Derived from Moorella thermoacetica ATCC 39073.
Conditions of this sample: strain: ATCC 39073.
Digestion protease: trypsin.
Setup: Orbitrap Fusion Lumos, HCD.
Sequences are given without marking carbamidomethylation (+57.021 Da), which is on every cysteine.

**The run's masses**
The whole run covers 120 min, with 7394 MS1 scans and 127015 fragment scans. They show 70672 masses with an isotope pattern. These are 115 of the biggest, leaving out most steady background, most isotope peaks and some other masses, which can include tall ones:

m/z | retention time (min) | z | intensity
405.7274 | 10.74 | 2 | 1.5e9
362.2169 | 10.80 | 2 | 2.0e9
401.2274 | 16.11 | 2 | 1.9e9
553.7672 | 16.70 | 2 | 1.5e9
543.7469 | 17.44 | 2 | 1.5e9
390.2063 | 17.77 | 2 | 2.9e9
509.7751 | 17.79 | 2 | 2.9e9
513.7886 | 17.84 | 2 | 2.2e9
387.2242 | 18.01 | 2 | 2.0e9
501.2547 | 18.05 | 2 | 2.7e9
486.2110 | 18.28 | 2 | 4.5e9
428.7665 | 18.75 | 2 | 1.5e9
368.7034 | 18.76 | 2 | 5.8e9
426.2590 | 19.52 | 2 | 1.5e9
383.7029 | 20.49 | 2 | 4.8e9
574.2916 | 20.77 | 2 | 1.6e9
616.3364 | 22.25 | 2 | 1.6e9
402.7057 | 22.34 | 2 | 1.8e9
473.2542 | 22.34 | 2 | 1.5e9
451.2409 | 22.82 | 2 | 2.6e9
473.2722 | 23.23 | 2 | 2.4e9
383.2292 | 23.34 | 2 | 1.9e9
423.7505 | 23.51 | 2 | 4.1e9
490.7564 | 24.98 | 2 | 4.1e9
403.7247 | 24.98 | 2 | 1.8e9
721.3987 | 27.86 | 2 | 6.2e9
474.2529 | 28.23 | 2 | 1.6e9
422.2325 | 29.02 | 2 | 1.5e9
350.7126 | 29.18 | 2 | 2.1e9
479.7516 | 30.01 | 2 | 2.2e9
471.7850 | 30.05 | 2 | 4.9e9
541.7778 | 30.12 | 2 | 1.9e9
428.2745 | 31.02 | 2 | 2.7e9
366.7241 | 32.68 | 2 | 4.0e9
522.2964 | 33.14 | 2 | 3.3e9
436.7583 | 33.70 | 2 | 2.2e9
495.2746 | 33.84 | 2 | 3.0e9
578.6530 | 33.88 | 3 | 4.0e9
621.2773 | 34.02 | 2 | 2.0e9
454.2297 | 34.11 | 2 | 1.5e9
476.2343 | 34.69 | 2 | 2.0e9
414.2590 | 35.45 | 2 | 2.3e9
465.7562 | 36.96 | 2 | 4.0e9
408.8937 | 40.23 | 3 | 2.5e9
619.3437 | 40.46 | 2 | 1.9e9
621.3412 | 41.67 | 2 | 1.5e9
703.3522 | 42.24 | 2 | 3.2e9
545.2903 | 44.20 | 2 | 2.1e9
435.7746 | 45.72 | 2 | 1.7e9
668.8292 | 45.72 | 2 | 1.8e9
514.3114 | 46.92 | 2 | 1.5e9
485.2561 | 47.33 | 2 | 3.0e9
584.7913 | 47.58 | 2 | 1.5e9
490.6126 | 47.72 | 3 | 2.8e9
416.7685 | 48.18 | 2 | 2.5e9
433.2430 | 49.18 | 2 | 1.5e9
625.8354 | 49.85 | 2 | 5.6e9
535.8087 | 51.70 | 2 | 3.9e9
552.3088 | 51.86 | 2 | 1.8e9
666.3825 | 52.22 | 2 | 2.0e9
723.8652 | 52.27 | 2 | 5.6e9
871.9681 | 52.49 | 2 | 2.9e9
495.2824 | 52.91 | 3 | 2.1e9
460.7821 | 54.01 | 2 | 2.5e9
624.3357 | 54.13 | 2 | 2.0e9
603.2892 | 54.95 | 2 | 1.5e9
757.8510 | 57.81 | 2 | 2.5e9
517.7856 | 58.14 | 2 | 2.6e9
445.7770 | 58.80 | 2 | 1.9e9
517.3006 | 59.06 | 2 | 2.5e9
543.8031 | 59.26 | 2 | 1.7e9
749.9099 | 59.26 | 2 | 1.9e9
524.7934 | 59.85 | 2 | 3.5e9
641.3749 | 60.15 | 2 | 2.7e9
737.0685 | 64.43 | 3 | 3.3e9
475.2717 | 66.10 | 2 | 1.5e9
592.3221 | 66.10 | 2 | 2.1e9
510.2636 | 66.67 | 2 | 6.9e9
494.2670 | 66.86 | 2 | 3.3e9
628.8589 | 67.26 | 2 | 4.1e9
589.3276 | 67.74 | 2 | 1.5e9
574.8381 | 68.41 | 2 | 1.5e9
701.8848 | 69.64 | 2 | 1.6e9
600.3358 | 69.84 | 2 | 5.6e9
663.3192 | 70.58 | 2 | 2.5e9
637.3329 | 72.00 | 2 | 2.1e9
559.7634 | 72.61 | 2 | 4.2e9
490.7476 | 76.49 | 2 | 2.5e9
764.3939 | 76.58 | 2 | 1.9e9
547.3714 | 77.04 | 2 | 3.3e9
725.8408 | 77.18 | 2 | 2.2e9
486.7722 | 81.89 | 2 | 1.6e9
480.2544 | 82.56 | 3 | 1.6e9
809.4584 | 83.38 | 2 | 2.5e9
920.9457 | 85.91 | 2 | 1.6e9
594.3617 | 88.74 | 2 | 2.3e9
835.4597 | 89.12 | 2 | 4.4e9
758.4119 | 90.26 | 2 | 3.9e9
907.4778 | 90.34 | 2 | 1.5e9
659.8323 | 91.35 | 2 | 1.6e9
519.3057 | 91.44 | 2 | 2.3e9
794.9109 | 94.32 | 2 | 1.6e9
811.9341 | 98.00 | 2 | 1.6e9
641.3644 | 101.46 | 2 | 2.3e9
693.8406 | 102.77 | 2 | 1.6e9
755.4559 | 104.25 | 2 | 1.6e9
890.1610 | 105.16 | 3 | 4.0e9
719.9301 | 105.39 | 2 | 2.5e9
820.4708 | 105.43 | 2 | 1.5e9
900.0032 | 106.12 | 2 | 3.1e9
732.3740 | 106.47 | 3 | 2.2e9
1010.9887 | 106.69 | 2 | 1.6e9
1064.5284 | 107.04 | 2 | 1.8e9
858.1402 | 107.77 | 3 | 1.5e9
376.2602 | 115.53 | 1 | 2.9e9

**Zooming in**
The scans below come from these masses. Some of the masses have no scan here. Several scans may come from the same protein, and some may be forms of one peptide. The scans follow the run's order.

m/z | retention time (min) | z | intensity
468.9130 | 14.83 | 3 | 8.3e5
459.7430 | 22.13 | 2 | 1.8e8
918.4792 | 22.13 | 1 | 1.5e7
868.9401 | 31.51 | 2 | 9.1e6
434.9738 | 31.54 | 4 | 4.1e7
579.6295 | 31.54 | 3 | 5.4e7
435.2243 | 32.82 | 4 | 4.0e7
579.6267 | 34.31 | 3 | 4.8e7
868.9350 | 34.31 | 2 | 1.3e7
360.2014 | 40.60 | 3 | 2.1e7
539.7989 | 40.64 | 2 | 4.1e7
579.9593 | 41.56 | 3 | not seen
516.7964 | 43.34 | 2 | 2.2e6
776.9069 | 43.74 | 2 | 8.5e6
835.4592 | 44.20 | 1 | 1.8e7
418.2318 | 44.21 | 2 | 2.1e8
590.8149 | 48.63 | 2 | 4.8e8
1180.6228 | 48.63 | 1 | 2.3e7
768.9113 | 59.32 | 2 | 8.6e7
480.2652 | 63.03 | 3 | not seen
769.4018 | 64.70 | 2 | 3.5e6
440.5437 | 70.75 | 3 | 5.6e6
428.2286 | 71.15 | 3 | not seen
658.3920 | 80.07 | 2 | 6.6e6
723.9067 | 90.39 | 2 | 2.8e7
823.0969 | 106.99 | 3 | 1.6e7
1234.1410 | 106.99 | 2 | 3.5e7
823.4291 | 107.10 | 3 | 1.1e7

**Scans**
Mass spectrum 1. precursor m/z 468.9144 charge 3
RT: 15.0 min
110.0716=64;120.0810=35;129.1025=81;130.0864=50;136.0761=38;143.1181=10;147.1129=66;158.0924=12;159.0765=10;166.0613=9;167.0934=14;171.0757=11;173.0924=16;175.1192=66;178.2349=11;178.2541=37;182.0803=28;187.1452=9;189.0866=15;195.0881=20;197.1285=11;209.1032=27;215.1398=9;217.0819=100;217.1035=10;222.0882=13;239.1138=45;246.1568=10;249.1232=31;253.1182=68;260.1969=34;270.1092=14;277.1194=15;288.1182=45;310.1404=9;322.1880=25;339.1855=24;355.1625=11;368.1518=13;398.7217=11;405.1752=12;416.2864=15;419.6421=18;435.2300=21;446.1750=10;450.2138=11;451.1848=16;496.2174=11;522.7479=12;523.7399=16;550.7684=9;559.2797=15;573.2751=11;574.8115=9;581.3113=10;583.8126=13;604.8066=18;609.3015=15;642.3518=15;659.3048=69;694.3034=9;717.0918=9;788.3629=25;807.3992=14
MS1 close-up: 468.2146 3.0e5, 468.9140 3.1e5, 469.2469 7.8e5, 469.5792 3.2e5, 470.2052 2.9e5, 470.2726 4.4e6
Hits:
1. THEAGIHQDGVLK	secure, 99%
Annotated peaks: y1-H2O = 129.1025 | y1 = 147.1129 | immonium H = 110.0716 | y1-NH3 = 130.0864 | b2 = 239.1138 | y2 = 260.1969 | y12^3+ = 435.2300 | b10^2+ = 523.7399 | b6 = 609.3015 | y6-NH3 = 642.3518 | y4 = 416.2864 | y11^2+ = 583.8126 | b3 = 368.1518 | y7^2+ = 398.7217 | b5 = 496.2174 | b11^2+ = 573.2751 | y11-H2O^2+ = 574.8115

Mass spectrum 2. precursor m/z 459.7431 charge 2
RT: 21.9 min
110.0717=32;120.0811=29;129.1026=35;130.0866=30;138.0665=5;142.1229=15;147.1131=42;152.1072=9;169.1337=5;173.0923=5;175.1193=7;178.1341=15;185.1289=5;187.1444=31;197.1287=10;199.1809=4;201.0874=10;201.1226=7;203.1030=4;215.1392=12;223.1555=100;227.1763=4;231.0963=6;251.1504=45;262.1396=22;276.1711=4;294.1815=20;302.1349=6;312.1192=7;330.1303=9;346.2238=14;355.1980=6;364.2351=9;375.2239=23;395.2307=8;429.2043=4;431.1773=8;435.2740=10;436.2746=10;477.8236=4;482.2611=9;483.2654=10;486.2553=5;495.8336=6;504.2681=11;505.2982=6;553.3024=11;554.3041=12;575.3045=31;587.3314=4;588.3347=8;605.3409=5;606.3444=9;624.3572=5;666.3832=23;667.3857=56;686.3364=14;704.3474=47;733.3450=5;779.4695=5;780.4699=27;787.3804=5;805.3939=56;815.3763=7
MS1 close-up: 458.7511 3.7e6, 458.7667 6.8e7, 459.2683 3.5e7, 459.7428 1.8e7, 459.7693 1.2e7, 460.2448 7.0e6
Hits:
1. LTEAELDK	secure, 99%
Annotated peaks: y7 = 805.3939 | y6 = 704.3474 | y1 = 147.1131 | y1-H2O = 129.1026 | y5 = 575.3045 | a2 = 187.1444 | y1-NH3 = 130.0866 | y3 = 375.2239 | y2 = 262.1396 | y6-H2O = 686.3364 | b2 = 215.1392 | y4 = 504.2681 | b2-H2O = 197.1287 | internal-EAE = 330.1303 | internal-TEAE = 431.1773 | internal-EAE-H2O = 312.1192 | internal-TEA = 302.1349 | y4-H2O = 486.2553 | y7-H2O = 787.3804
Probable second peptide in the scan: HILASTFK [z=2] - b2 = 251.1504 | y2 = 294.1815 | b3 = 364.2351 | y3 = 395.2307 | b4 = 435.2740 | y4 = 482.2611 | y5 = 553.3024 | y6 = 666.3832 | y7 = 779.4695

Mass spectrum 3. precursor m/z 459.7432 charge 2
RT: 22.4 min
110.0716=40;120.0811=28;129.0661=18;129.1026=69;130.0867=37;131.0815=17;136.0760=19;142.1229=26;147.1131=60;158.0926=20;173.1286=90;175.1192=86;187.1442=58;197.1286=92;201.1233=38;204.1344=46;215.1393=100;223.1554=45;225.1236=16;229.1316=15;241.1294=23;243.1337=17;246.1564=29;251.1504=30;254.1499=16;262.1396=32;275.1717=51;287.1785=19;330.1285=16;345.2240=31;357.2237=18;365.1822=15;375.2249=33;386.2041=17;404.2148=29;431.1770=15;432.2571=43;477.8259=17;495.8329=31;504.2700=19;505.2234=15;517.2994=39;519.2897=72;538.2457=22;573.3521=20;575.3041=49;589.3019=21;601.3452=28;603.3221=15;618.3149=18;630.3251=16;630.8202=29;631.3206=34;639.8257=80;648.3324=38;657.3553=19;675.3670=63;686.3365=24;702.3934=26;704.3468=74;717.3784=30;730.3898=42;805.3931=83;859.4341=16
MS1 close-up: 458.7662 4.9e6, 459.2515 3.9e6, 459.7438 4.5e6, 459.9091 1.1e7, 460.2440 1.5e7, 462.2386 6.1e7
The same precursor as scan 2. Recurring here: that scan's b2, y1, y2, y3, y4, y5, y6 and y7.
Hits:
1. LTEAELDK	secure, 99%
Annotated peaks: b2 = 215.1393 | b2-H2O = 197.1286 | y7 = 805.3931 | y6 = 704.3468 | y1-H2O = 129.1026 | y1 = 147.1131 | a2 = 187.1442 | y5 = 575.3041 | y1-NH3 = 130.0867 | y3 = 375.2249 | y2 = 262.1396 | y6-H2O = 686.3365 | y4 = 504.2700 | internal-EAE = 330.1285 | internal-TEAE = 431.1770

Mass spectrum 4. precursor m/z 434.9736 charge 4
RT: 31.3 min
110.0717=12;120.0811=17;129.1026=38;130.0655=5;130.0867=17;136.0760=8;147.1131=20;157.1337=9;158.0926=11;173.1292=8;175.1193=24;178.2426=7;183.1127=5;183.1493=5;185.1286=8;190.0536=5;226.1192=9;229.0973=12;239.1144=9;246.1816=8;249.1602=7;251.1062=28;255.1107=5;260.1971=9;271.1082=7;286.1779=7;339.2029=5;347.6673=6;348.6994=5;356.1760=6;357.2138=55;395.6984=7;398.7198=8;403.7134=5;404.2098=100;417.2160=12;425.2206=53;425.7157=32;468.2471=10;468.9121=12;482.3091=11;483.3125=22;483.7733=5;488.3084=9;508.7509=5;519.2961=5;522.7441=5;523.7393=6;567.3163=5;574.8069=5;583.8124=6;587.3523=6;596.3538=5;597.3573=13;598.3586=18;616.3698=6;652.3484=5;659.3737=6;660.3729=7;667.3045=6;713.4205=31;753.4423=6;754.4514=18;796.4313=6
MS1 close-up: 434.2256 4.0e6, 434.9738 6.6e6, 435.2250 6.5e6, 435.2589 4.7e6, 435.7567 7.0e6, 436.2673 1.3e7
Relative to scan 1, this peptide measures about 332.14 Da heavier. The peaks in common include that scan's y1, y2, y7^2+ and y11^2+.
Hits:
1. NAFTHEAGIHQDGVLK	secure, 99%
Annotated peaks: y1-H2O = 129.1026 | y1 = 147.1131 | immonium F = 120.0811 | y1-NH3 = 130.0867 | y13^3+ = 468.9121 | immonium H = 110.0717 | a2 = 158.0926 | y2 = 260.1971 | y7^2+ = 398.7198 | y7 = 796.4313 | y6 = 659.3737 | y11^2+ = 583.8124 | y11-H2O^2+ = 574.8069 | y12^2+ = 652.3484 | y10^2+ = 519.2961 | y9^2+ = 483.7733

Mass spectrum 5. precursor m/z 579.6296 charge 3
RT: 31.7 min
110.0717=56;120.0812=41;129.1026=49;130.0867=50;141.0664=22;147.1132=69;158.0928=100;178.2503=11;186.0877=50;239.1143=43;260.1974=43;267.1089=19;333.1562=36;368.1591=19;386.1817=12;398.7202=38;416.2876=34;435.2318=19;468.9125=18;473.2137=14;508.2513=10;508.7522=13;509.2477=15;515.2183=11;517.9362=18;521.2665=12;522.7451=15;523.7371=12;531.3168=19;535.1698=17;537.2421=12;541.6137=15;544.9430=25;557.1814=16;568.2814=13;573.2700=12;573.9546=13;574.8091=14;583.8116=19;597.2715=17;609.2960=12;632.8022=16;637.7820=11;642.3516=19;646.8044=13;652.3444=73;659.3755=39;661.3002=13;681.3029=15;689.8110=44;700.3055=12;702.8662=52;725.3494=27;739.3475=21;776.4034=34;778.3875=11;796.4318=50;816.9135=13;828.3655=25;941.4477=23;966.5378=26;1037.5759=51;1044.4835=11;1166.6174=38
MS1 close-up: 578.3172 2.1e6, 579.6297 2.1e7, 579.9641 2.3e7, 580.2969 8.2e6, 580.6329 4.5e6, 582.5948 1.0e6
Same neutral mass as scan 4, at another charge and at about the same time. Recurring here: scan 4's y1, y2, y6, y7, y7^2+, y11^2+, y12^2+ and y13^3+.
Hits:
1. NAFTHEAGIHQDGVLK	secure, 99%
Annotated peaks: a2 = 158.0928 | y12^2+ = 652.3444 | y1 = 147.1132 | immonium H = 110.0717 | y13^2+ = 702.8662 | y10 = 1037.5759 | y7 = 796.4318 | b2 = 186.0877 | y1-NH3 = 130.0867 | y1-H2O = 129.1026 | b13^2+ = 689.8110 | y2 = 260.1974 | internal-TH = 239.1143 | immonium F = 120.0812 | y6 = 659.3755 | y7^2+ = 398.7202 | y11 = 1166.6174 | b3 = 333.1562 | y14^2+ = 776.4034 | y4 = 416.2876 | y9 = 966.5378 | b8 = 828.3655 | b9 = 941.4477 | b14^2+ = 739.3475 | y5 = 531.3168 | y11^2+ = 583.8116 | internal-HE = 267.1089 | internal-THE = 368.1591 | y6-NH3 = 642.3516 | y14^3+ = 517.9362 | y13^3+ = 468.9125 | b13-NH3^2+ = 681.3029 | y15^3+ = 541.6137 | y11-H2O^2+ = 574.8091 | precursor-NH3^3+ = 573.9546 | b12^2+ = 661.3002 | b6 = 700.3055 | internal-FTH = 386.1817

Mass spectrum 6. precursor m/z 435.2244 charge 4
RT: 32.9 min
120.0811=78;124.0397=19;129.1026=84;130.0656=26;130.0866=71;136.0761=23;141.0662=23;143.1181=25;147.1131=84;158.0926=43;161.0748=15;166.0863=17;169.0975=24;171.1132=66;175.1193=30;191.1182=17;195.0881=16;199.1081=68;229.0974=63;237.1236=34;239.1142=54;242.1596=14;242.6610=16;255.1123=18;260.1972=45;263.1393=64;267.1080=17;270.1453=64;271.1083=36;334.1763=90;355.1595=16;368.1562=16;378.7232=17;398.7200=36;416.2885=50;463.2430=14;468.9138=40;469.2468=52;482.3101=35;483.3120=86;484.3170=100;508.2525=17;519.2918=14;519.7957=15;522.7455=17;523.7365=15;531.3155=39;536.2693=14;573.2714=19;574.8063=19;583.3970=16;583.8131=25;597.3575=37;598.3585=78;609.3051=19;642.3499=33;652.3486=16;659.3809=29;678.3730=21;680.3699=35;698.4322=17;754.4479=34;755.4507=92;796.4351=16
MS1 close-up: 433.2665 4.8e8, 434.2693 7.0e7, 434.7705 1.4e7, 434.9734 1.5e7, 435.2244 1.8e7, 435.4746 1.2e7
Hits:
1. NAFTHEAGIHQDGVLK isolated at M+1	secure, 98%
Annotated peaks: y1 = 147.1131 | y1-H2O = 129.1026 | immonium F = 120.0811 | y1-NH3 = 130.0866 | y13^3+ isotope = 469.2468 | y4 = 416.2885 | y2 = 260.1972 | a2 = 158.0926 | y13^3+ = 468.9138 | y5 = 531.3155 | y7^2+ = 398.7200 | y6-NH3 = 642.3499 | y6 = 659.3809 | y11^2+ = 583.8131 | y11-H2O^2+ = 574.8063 | internal-THE = 368.1562 | y7 = 796.4351 | y12^2+ = 652.3486 | y10^2+ isotope = 519.7957 | y10^2+ = 519.2918

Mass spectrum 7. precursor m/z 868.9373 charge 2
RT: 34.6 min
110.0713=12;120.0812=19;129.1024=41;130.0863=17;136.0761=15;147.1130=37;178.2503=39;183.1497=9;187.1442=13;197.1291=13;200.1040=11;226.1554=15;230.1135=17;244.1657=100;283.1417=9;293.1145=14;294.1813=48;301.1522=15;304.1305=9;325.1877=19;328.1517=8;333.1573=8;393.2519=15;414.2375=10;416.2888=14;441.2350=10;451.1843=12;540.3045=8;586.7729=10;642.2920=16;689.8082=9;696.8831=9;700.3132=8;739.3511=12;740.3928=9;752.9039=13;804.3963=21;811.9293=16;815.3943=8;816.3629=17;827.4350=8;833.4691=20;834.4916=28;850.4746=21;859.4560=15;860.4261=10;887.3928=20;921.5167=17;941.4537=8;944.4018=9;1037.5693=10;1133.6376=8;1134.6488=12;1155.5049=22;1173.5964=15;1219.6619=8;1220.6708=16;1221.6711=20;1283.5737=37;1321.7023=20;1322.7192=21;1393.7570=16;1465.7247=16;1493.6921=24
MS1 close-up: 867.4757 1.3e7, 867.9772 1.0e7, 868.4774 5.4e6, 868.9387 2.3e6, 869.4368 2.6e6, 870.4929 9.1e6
Same neutral mass as scan 5, at another charge, but 3 min later. Recurring here: scan 5's b3, b6, b9, b13^2+, b14^2+, y1, y4 and y10.
Hits:
1. NAFTHEAGIHQDGVLK	secure, 99%
Annotated peaks: y1-H2O = 129.1024 | y1 = 147.1130 | immonium F = 120.0812 | y1-NH3 = 130.0863 | y15^2+ = 811.9293 | y4 = 416.2888 | b14^2+ = 739.3511 | immonium H = 110.0713 | precursor-NH3^2+ = 860.4261 | y10 = 1037.5693 | b13^2+ = 689.8082 | b6 = 700.3132 | b9 = 941.4537 | b3 = 333.1573

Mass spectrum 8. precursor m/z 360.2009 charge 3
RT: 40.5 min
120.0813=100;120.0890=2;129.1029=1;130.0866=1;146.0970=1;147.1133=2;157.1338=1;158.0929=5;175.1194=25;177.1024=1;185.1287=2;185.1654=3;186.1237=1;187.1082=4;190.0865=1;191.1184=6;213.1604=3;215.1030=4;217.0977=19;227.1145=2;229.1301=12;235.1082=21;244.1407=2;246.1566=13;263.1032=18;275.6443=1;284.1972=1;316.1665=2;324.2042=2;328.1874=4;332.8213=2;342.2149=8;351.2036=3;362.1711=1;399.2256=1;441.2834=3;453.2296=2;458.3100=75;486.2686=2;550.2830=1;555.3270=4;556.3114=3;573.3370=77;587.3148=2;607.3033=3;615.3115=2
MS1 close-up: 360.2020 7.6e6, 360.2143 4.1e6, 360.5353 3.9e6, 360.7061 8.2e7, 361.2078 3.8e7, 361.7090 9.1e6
Hits:
1. SRLEELGFK	probable, 95%
Annotated peaks: immonium F = 120.0813 | y3 = 351.2036 | b2-NH3 = 227.1145 | b4 = 486.2686 | b5 = 615.3115 | y1 = 147.1133 | b2 = 244.1407 | a5 = 587.3148 | y1-H2O = 129.1029 | y1-NH3 = 130.0866

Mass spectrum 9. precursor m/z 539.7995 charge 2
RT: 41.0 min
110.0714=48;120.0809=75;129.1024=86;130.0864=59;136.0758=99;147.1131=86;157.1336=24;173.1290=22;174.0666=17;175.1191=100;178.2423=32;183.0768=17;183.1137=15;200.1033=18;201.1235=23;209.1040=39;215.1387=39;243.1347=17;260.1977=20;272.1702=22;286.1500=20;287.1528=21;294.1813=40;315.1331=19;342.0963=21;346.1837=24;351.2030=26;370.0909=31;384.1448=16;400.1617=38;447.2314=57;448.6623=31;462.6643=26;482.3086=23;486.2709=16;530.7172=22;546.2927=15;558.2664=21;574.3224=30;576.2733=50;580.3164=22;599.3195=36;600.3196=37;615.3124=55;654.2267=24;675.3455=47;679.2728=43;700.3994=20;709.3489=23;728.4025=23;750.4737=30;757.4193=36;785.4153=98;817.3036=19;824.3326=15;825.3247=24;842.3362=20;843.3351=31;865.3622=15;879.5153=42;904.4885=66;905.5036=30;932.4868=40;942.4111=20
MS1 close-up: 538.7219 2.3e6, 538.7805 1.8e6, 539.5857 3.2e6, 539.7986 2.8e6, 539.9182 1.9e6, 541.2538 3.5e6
Same neutral mass as scan 8, in a different charge state. The peaks in common include that scan's b4, b5, y1 and y3.
Hits:
1. SRLEELGFK	secure, 99%
Annotated peaks: b7 = 785.4153 | y1 = 147.1131 | y1-H2O = 129.1024 | immonium F = 120.0809 | a8 = 904.4885 | y1-NH3 = 130.0864 | b5 = 615.3124 | y2 = 294.1813 | b8 = 932.4868 | a7 = 757.4193 | y3 = 351.2030 | b6 = 728.4025 | a6 = 700.3994 | b4 = 486.2709

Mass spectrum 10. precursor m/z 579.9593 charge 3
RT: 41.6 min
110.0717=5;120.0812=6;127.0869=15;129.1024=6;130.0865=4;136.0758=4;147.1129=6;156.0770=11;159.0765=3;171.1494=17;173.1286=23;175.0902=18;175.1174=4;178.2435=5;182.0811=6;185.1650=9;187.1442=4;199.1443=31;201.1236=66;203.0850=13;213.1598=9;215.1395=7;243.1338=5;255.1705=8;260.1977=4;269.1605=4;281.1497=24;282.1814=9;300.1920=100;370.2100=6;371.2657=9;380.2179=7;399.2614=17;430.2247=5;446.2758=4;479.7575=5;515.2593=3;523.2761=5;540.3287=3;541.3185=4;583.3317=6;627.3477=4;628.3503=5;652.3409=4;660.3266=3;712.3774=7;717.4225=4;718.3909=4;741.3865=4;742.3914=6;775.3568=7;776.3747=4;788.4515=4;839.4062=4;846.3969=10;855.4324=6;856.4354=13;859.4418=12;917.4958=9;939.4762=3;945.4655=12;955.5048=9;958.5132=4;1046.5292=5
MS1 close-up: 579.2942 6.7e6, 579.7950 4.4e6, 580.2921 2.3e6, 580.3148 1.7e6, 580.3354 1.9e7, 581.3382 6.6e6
Hits:
1. N(deam)AFTHEAGIHQDGVLK	outside chance, 35%
2. NAFTHEAGIHQDGVLK isolated at M+1	outside chance, 5%
Annotated peaks, assuming the first: y4-NH3 = 399.2614 | y1 = 147.1129 | y1-H2O = 129.1024 | immonium F = 120.0812 | immonium H = 110.0717 | y1-NH3 = 130.0865 | y2 = 260.1977 | y12^2+ = 652.3409 | a2 = 159.0765

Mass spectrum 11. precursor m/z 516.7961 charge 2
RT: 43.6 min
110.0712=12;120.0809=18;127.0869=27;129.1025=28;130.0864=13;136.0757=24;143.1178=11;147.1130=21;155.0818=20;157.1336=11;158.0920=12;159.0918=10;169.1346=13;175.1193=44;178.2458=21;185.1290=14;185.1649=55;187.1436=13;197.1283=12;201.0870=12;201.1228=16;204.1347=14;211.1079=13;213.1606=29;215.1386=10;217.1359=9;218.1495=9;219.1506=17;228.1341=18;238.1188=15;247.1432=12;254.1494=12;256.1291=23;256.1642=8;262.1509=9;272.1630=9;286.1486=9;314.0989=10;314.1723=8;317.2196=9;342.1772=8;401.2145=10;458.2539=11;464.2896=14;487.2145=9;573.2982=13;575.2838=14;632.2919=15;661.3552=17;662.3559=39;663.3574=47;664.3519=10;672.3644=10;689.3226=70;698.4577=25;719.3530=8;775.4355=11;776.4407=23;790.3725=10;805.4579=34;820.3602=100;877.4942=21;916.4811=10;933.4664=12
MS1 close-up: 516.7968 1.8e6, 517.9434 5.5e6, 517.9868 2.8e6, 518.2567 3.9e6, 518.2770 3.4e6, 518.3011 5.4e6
Hits:
1. VQNNIFLGK	probable, 90%
Annotated peaks: y7 = 805.4579 | y1-H2O = 129.1025 | y1 = 147.1130 | b2 = 228.1341 | immonium F = 120.0809 | y2 = 204.1347 | y4 = 464.2896 | y1-NH3 = 130.0864 | b2-NH3 = 211.1079 | y8-NH3 = 916.4811 | y3 = 317.2196 | b3 = 342.1772

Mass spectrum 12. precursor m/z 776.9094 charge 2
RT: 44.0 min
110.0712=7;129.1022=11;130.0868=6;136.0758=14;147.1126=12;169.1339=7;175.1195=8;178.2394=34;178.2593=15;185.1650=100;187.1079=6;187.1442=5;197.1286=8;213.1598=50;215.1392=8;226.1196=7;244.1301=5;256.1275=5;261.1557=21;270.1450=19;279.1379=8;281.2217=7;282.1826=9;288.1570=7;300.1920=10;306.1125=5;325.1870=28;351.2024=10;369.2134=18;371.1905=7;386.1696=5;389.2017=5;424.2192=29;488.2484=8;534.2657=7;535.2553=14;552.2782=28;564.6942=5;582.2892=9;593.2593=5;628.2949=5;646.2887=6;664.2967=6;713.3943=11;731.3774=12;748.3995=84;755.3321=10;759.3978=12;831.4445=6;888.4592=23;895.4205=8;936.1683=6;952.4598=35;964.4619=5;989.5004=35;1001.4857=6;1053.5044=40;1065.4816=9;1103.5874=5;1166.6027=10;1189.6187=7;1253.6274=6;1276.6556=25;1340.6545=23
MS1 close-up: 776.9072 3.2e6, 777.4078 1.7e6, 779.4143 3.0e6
Hits:
1. LVSSLTGM(ox)PVQYNK	secure, 99%
Annotated peaks: a2 = 185.1650 | y6 = 748.3995 | b2 = 213.1598 | y9 = 1053.5044 | y8 = 952.4598 | y9-CH4SO = 989.5004 | y3 = 424.2192 | internal-PVQ = 325.1870 | y4 = 552.2782 | y12-CH4SO = 1276.6556 | y8-CH4SO = 888.4592 | y12 = 1340.6545 | y2 = 261.1557 | internal-SSL-H2O = 270.1450 | b4-H2O = 369.2134 | y4-NH3 = 535.2553 | immonium Y = 136.0758 | y6-NH3 = 731.3774 | y1 = 147.1126 | y1-H2O = 129.1022 | b3 = 300.1920 | b3-H2O = 282.1826 | internal-PV = 197.1286 | internal-PVQY = 488.2484 | internal-LT = 215.1392 | y11-CH4SO = 1189.6187 | internal-SSL = 288.1570 | y4-H2O = 534.2657 | internal-PV-CO = 169.1339 | internal-VS = 187.1079 | y11 = 1253.6274 | y1-NH3 = 130.0868 | internal-LT-CO = 187.1442 | y2-NH3 = 244.1301 | internal-TGM(ox) = 306.1125 | internal-SSLT = 389.2017

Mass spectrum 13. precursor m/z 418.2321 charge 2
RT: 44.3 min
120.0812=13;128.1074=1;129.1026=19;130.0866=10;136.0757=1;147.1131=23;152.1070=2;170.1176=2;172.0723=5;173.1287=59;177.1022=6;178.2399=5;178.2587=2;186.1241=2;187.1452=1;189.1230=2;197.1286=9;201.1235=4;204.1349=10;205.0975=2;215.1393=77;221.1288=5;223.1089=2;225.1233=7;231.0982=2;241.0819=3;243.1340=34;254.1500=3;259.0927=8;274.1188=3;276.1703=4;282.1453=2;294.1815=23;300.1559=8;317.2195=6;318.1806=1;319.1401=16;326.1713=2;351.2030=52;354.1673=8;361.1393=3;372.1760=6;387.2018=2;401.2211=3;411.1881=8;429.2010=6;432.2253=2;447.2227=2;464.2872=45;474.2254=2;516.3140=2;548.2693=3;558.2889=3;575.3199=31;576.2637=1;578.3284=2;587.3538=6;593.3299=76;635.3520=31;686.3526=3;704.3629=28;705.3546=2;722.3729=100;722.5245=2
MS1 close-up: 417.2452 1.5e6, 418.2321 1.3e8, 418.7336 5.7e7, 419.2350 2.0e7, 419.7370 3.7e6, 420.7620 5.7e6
Relative to scan 8, this peptide measures about 243.13 Da lighter. Shared peaks include that scan's y1 and y3. Moved by the same mass: scan 8's b4 to 243.1340 (b2 here), b5 to 372.1760 (b3 here).
Hits:
1. LEELGFK	secure, 99%
Annotated peaks: y6 = 722.3729 | a2 = 215.1393 | y5 = 593.3299 | y3 = 351.2030 | y4 = 464.2872 | b2 = 243.1340 | y5-H2O = 575.3199 | y6-H2O = 704.3629 | y1 = 147.1131 | y2 = 294.1815 | y1-H2O = 129.1026 | immonium F = 120.0812 | y1-NH3 = 130.0866 | internal-ELG = 300.1559 | internal-EE = 259.0927 | b3-H2O = 354.1673 | b2-H2O = 225.1233 | b3 = 372.1760 | internal-GF-CO = 177.1022 | internal-EELG = 429.2010 | y2-H2O = 276.1703 | internal-EE-H2O = 241.0819 | internal-ELG-H2O = 282.1453 | internal-GF = 205.0975 | internal-ELGF = 447.2227 | internal-EE-CO = 231.0982 | internal-LGF = 318.1806

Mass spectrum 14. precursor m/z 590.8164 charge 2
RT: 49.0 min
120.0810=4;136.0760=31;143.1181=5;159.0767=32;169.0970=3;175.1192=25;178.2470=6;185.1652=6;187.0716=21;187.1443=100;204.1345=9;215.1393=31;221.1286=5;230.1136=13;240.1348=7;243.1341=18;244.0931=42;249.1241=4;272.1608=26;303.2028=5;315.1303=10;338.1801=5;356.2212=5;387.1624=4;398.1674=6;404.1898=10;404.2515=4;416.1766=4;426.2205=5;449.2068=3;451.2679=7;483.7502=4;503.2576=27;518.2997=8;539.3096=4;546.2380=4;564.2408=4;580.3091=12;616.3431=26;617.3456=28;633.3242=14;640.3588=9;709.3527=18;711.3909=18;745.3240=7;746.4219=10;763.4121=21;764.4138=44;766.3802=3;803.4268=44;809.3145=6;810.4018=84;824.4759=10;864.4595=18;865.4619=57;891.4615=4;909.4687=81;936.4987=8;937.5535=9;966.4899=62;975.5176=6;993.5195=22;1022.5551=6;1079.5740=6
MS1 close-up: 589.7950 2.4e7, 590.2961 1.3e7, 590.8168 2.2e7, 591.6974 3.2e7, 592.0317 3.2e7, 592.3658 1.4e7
Hits:
1. TGIVTEEIYR	secure, 99%
Annotated peaks: y6 = 810.4018 | y7 = 909.4687 | b2 = 159.0767 | immonium Y = 136.0760 | b3 = 272.1608 | y1 = 175.1192 | y5 = 709.3527 | y4 = 580.3091 | y3 = 451.2679 | y9 = 1079.5740 | y8 = 1022.5551 | y2 = 338.1801 | y7-H2O = 891.4615
Probable second peptide in the scan: DAGATFIVNDR [z=2] - b2 = 187.0716 | b3 = 244.0931 | b4 = 315.1303 | y3 = 404.1898 | b5 = 416.1766 | y4 = 503.2576 | y5 = 616.3431 | y6 = 763.4121 | y7 = 864.4595

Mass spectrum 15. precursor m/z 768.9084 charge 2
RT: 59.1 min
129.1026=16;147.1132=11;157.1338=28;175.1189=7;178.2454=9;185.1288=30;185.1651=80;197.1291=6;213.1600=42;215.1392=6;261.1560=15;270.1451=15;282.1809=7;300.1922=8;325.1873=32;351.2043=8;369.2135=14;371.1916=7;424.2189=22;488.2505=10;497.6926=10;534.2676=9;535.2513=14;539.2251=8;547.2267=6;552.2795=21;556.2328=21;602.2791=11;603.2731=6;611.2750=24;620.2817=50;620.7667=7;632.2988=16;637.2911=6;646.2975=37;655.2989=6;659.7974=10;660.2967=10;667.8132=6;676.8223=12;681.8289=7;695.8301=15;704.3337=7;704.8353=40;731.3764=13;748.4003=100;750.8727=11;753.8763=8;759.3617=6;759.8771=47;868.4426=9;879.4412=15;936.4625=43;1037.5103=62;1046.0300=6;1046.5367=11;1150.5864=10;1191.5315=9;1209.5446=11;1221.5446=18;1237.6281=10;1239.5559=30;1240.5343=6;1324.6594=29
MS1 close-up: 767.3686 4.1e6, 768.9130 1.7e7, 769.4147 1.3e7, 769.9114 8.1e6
Against scan 12, this peptide measures about 16.00 Da lighter. Shared peaks include that scan's b2, b3, y1, y2, y3, y4 and y6. Moved by the same mass: scan 12's y8 to 936.4625, y9 to 1037.5103, y11 to 1237.6281, y12 to 1324.6594.
Hits:
1. LVSSLTGMPVQYNK	secure, 99%
Annotated peaks: y6 = 748.4003 | a2 = 185.1651 | y9 = 1037.5103 | y8 = 936.4625 | b2 = 213.1600 | internal-PVQ = 325.1873 | y12 = 1324.6594 | y3 = 424.2189 | y4 = 552.2795 | y1-H2O = 129.1026 | y7 = 879.4412 | y2 = 261.1560 | b4-H2O = 369.2135 | y4-NH3 = 535.2513 | y6-NH3 = 731.3764 | y1 = 147.1132 | y10 = 1150.5864 | internal-PVQY = 488.2505 | y11 = 1237.6281 | y4-H2O = 534.2676 | b3 = 300.1922 | b3-H2O = 282.1809 | internal-PV = 197.1291 | internal-LT = 215.1392

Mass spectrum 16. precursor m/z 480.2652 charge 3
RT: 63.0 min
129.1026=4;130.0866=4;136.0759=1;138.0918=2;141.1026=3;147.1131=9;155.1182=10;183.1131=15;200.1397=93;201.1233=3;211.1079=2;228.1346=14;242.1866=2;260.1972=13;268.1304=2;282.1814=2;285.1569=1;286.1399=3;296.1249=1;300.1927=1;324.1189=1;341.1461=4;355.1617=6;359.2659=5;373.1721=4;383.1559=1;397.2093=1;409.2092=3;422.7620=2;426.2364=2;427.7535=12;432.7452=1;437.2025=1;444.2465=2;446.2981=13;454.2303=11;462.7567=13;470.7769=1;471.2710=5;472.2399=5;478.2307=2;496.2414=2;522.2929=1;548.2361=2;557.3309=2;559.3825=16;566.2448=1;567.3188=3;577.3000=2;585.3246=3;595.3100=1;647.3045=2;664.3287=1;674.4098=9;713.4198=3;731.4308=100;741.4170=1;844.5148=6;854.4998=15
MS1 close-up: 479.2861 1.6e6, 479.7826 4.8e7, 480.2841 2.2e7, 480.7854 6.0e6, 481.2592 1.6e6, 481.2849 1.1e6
Hits:
1. GVKHEEIDRQVK isolated at M+1	outside chance, 20%
2. DLEAIVEHEVKR isolated at M+1	outside chance, 20%
Annotated peaks, assuming the first: y1 = 147.1131 | a2 = 129.1026 | y1-NH3 = 130.0866 | y7^2+ = 444.2465 | y9^2+ = 577.3000 | b7^2+ = 397.2093 | y6-NH3 = 741.4170

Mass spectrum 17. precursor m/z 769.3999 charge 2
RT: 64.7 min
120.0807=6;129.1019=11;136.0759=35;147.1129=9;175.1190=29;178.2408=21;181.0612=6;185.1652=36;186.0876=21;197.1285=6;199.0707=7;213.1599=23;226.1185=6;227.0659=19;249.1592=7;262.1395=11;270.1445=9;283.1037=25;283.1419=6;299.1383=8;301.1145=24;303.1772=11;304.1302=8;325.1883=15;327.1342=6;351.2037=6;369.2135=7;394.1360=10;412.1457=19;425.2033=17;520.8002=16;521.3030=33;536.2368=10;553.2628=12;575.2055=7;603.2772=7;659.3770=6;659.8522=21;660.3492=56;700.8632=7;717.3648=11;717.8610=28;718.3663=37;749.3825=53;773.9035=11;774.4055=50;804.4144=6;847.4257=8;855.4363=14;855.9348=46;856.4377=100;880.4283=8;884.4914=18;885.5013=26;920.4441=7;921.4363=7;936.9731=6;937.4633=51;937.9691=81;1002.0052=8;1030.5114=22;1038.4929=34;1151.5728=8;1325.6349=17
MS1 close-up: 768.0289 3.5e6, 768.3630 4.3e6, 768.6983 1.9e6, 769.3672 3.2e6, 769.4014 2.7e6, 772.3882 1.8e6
Compared with scan 15, the neutral mass is about 0.98 Da heavier. The peaks in common include that scan's b2 and y1. Moved by the same mass: that scan's y2 to 262.1395, y3 to 425.2033, y4 to 553.2628, y6 to 749.3825, y7 to 880.4283.
Hits:
1. LVSSLTGMPVQYN(deam)K	secure, 99%
Annotated peaks: y6 = 749.3825 | a2 = 185.1652 | immonium Y = 136.0759 | y9 = 1038.4929 | b2 = 213.1599 | y12 = 1325.6349 | y3 = 425.2033 | internal-PVQ = 325.1883 | y4 = 553.2628 | y1-H2O = 129.1019 | y2 = 262.1395 | y4-NH3 = 536.2368 | y1 = 147.1129 | y7 = 880.4283 | y10 = 1151.5728 | b4-H2O = 369.2135 | internal-PVQYN(deam) = 603.2772

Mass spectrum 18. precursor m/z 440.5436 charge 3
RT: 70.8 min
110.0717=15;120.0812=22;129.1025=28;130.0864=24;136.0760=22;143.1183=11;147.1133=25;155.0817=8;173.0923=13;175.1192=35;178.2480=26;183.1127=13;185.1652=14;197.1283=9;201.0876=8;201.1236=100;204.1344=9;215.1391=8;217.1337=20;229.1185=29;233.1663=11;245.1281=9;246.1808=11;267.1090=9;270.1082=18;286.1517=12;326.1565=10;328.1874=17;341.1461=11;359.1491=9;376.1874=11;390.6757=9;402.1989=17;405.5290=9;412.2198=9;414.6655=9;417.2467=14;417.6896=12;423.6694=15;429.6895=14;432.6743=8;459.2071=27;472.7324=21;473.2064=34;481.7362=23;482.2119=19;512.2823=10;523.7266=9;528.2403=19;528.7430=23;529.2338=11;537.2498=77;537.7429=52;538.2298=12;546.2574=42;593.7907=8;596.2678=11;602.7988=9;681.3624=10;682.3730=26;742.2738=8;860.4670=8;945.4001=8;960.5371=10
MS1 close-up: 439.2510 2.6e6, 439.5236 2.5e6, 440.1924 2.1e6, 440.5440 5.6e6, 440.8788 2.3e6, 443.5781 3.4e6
Hits:
1. DLEAIVEHEVK, carrying a calcium ion in place of two protons (+37.947 Da) at an undetermined site	probable, 90%
Annotated peaks: a2 = 201.1236 | y9-H2O^2+ = 537.2498 | y9-NH3^2+ = 537.7429 | y9^2+ = 546.2574 | b8^2+ = 473.2064 | b2 = 229.1185 | y1-H2O = 129.1025 | y1 = 147.1133 | y1-NH3 = 130.0864 | y8^2+ = 481.7362 | y8-H2O^2+ = 472.7324 | y10^3+ = 402.1989 | immonium H = 110.0717 | internal-EA-CO = 173.0923 | y2 = 246.1808 | y4 = 512.2823 | internal-HE = 267.1090 | y10^2+ = 602.7988 | b8 = 945.4001 | internal-EA = 201.0876 | y10-H2O^2+ = 593.7907

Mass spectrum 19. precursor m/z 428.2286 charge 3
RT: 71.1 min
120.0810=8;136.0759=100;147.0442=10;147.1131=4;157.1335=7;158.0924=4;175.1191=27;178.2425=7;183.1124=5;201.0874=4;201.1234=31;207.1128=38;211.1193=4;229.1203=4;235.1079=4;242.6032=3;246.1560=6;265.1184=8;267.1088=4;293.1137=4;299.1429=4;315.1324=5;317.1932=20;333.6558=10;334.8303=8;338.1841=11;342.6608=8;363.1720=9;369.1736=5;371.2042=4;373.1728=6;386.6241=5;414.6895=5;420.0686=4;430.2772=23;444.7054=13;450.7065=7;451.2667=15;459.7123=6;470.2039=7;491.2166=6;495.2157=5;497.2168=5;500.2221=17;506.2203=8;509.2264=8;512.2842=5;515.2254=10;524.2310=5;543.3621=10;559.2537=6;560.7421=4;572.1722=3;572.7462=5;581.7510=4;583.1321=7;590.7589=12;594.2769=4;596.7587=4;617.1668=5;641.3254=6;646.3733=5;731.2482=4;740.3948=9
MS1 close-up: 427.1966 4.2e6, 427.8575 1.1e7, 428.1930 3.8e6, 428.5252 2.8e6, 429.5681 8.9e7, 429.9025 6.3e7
Hits:
1. DLEAIVEHEVK isolated at M+1	favoured, 65%
Annotated peaks: a2 = 201.1234 | y6 = 740.3948 | y5 = 641.3254 | y4 = 512.2842 | b2 = 229.1203 | y1 = 147.1131

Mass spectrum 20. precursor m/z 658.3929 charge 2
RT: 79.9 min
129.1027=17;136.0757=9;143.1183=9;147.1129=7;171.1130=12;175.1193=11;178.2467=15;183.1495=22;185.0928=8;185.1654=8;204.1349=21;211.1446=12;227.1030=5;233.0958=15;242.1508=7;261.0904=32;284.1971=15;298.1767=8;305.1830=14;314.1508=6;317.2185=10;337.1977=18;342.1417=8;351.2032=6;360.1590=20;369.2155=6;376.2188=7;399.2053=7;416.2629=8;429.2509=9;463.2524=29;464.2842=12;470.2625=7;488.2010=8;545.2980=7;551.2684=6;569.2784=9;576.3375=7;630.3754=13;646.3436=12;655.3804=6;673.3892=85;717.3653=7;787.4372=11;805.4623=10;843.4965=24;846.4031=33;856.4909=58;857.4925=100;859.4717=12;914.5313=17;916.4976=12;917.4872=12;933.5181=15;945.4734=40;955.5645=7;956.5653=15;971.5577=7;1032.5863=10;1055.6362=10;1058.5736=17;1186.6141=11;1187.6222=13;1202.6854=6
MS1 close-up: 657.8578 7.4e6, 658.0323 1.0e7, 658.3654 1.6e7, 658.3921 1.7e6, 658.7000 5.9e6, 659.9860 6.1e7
Relative to scan 11, this peptide measures about 283.19 Da heavier. Shared peaks include that scan's y1, y2, y3, y4 and y7.
Hits:
1. IGLVQNNIFLGK	probable, 90%
Annotated peaks: y2 = 204.1349 | y1-H2O = 129.1027 | y8 = 933.5181 | b3 = 284.1971 | b2 = 171.1130 | y4 = 464.2842 | y8-NH3 = 916.4976 | y9 = 1032.5863 | y7 = 805.4623 | y3 = 317.2185 | a2 = 143.1183 | y1 = 147.1129 | y11 = 1202.6854

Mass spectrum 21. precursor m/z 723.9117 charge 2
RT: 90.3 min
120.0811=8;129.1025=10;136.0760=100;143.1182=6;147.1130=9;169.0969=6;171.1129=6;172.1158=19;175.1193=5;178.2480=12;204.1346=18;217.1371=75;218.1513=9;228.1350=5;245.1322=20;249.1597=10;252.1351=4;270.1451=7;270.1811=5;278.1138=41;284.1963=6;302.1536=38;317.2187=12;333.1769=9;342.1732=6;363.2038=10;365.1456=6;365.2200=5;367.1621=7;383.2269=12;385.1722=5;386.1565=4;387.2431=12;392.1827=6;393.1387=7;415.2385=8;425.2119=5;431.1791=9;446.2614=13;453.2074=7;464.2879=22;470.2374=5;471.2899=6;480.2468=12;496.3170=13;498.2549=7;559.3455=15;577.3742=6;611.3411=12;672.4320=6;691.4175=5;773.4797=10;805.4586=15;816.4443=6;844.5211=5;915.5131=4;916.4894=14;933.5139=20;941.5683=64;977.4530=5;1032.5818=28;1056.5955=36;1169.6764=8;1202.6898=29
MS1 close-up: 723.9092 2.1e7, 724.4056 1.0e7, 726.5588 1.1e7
Against scan 20, this peptide measures about 131.04 Da heavier. The peaks in common include that scan's y1, y2, y3, y4, y7, y8, y9 and y11. Shifted by that mass: that scan's b2 to 302.1536 (b3 here), b3 to 415.2385 (b4 here).
Hits:
1. MIGLVQNNIFLGK	secure, 99%
Annotated peaks: a2 = 217.1371 | b3 = 302.1536 | y11 = 1202.6898 | y9 = 1032.5818 | y4 = 464.2879 | y8 = 933.5139 | b2 = 245.1322 | y2 = 204.1346 | y7 = 805.4586 | y8-NH3 = 916.4894 | y3 = 317.2187 | a4 = 387.2431 | y1-H2O = 129.1025 | y1 = 147.1130 | b4 = 415.2385 | immonium F = 120.0811 | internal-IGL = 284.1963 | y5 = 577.3742 | internal-GLV = 270.1811 | internal-QNNI = 470.2374 | y6 = 691.4175

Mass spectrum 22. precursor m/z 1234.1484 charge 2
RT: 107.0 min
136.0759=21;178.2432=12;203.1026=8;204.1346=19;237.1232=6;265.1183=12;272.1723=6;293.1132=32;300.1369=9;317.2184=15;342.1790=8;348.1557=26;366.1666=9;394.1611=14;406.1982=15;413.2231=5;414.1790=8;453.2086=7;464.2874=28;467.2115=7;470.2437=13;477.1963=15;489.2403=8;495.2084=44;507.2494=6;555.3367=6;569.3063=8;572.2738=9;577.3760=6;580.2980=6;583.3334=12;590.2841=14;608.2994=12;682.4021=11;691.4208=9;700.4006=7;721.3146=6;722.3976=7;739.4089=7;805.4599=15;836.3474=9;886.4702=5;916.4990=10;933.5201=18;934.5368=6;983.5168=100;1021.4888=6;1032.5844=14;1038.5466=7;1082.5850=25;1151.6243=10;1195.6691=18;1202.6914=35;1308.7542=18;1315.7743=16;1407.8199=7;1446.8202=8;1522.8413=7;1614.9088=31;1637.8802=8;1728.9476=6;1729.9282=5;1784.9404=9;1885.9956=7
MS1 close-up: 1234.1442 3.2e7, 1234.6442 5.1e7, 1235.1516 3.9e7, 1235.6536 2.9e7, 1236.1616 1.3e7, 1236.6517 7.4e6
Relative to scan 21, the neutral mass is about 1020.47 Da heavier. Shared peaks include scan 21's y3, y4, y5, y6, y7, y8, y9 and y11.
Hits:
1. TTYEIMNPAMIGLVQNNIFLGK	probable, 90%
Annotated peaks: b4 = 495.2084 | y11 = 1202.6914 | internal-YE = 293.1132 | y15 = 1614.9088 | y4 = 464.2874 | b3-H2O = 348.1557 | immonium Y = 136.0759 | y2 = 204.1346 | y8 = 933.5201 | y12 = 1315.7743 | y7 = 805.4599 | internal-YEI = 406.1982 | y3 = 317.2184 | b4-H2O = 477.1963 | internal-TYE = 394.1611 | b5-H2O = 590.2841 | y9 = 1032.5844 | internal-PAMIG = 470.2437 | internal-TY = 265.1183 | b5 = 608.2994 | y8-NH3 = 916.4990 | internal-PAM = 300.1369 | b7-NH3 = 836.3474 | y6 = 691.4208 | b3 = 366.1666 | b2 = 203.1026 | internal-MNPA = 414.1790 | y13 = 1446.8202 | internal-VQN = 342.1790 | a4 = 467.2115 | internal-TYEI = 507.2494 | y16 = 1728.9476 | internal-TY-CO = 237.1232 | a5 = 580.2980 | y5 = 577.3760 | internal-PAMI = 413.2231
Probable second peptide in the scan: IIGEGLTFDDVLLVPGESEVLPR [z=2] - y2 = 272.1723 | y6 = 700.4006 | y8 = 886.4702 | y9 = 983.5168 | y10 = 1082.5850 | y11 = 1195.6691 | y12 = 1308.7542 | y13 = 1407.8199 | y14 = 1522.8413 | y15 = 1637.8802 | y16 = 1784.9404 | y17 = 1885.9956

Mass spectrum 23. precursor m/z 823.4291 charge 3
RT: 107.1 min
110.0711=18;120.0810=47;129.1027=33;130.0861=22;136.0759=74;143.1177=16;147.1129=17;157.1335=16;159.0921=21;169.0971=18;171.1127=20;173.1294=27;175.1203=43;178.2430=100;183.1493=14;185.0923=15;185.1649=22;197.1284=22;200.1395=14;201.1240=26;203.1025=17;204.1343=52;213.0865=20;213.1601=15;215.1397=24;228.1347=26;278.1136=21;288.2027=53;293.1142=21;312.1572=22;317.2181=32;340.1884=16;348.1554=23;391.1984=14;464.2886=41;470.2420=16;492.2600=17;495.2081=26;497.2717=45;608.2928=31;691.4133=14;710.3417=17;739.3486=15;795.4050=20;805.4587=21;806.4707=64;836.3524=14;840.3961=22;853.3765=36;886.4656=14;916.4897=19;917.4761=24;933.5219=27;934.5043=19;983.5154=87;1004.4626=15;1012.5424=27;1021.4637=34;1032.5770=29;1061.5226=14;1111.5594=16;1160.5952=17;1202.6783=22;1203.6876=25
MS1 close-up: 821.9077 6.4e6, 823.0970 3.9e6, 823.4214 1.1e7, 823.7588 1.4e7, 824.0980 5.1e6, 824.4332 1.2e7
Hits:
1. TTYEIMNPAMIGLVQNNIFLGK isolated at M+1	secure, 99%
Annotated peaks: immonium Y = 136.0759 | y2 = 204.1343 | immonium F = 120.0810 | y4 = 464.2886 | b7 = 853.3765 | b9 = 1021.4637 | y1-H2O = 129.1027 | y3 = 317.2181 | b5 = 608.2928 | y9 = 1032.5770 | y8 = 933.5219 | b4 = 495.2081 | y11 isotope = 1203.6876 | b3-H2O = 348.1554 | y11 = 1202.6783 | y1-NH3 = 130.0861 | y7 = 805.4587 | y8-NH3 = 916.4897 | y1 = 147.1129 | b2 = 203.1025 | internal-PAMIG = 470.2420 | b2-H2O = 185.0923 | y6 = 691.4133 | b7-NH3 = 836.3524

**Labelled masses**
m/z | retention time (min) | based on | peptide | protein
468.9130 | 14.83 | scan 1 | THEAGIHQDGVLK | leuA
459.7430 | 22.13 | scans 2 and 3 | LTEAELDK | leuA
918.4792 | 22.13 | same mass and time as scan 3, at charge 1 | LTEAELDK | leuA
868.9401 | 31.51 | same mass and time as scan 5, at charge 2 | NAFTHEAGIHQDGVLK | leuA
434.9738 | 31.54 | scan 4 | NAFTHEAGIHQDGVLK | leuA
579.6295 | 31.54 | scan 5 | NAFTHEAGIHQDGVLK | leuA
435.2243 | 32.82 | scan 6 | NAFTHEAGIHQDGVLK isolated at M+1 | leuA
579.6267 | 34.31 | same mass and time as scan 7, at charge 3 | NAFTHEAGIHQDGVLK | leuA
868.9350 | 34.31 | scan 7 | NAFTHEAGIHQDGVLK | leuA
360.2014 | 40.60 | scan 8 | SRLEELGFK | leuA
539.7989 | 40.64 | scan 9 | SRLEELGFK | leuA
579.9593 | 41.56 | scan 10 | N(deam)AFTHEAGIHQDGVLK (only a guess) | leuA, if the peptide is right
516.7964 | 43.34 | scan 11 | VQNNIFLGK | leuA
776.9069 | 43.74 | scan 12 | LVSSLTGM(ox)PVQYNK | leuA
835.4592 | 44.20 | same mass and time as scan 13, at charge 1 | LEELGFK | leuA
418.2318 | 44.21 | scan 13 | LEELGFK | leuA
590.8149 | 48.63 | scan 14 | TGIVTEEIYR | leuA
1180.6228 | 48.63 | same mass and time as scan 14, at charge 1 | TGIVTEEIYR | leuA
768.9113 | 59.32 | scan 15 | LVSSLTGMPVQYNK | leuA
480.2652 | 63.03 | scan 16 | GVKHEEIDRQVK isolated at M+1 (only a guess) | -
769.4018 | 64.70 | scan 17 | LVSSLTGMPVQYN(deam)K | leuA
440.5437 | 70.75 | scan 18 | DLEAIVEHEVK plus a calcium ion in place of two protons (+37.947 Da), site not determined | leuA
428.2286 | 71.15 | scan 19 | DLEAIVEHEVK isolated at M+1 (uncertain) | leuA, if the peptide is right
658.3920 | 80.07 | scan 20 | IGLVQNNIFLGK | leuA
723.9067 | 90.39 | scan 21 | MIGLVQNNIFLGK | leuA
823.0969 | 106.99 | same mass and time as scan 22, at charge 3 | TTYEIMNPAMIGLVQNNIFLGK | leuA
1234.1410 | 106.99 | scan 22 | TTYEIMNPAMIGLVQNNIFLGK | leuA
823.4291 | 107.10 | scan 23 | TTYEIMNPAMIGLVQNNIFLGK isolated at M+1 | leuA

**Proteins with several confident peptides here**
- Scans 1, 2, 3, 4, 5, 6, 7, 8, 9, 11, 12, 13, 14, 15, 17, 18, 20, 21, 22 and 23: 12 peptides of 2-isopropylmalate synthase (leuA, Q2RG97). These scans cover residues 262-271, 275-288, 294-309, 312-333, 342-358 and 377-387 of its 517 residues. Scans 10 and 19 may belong here too.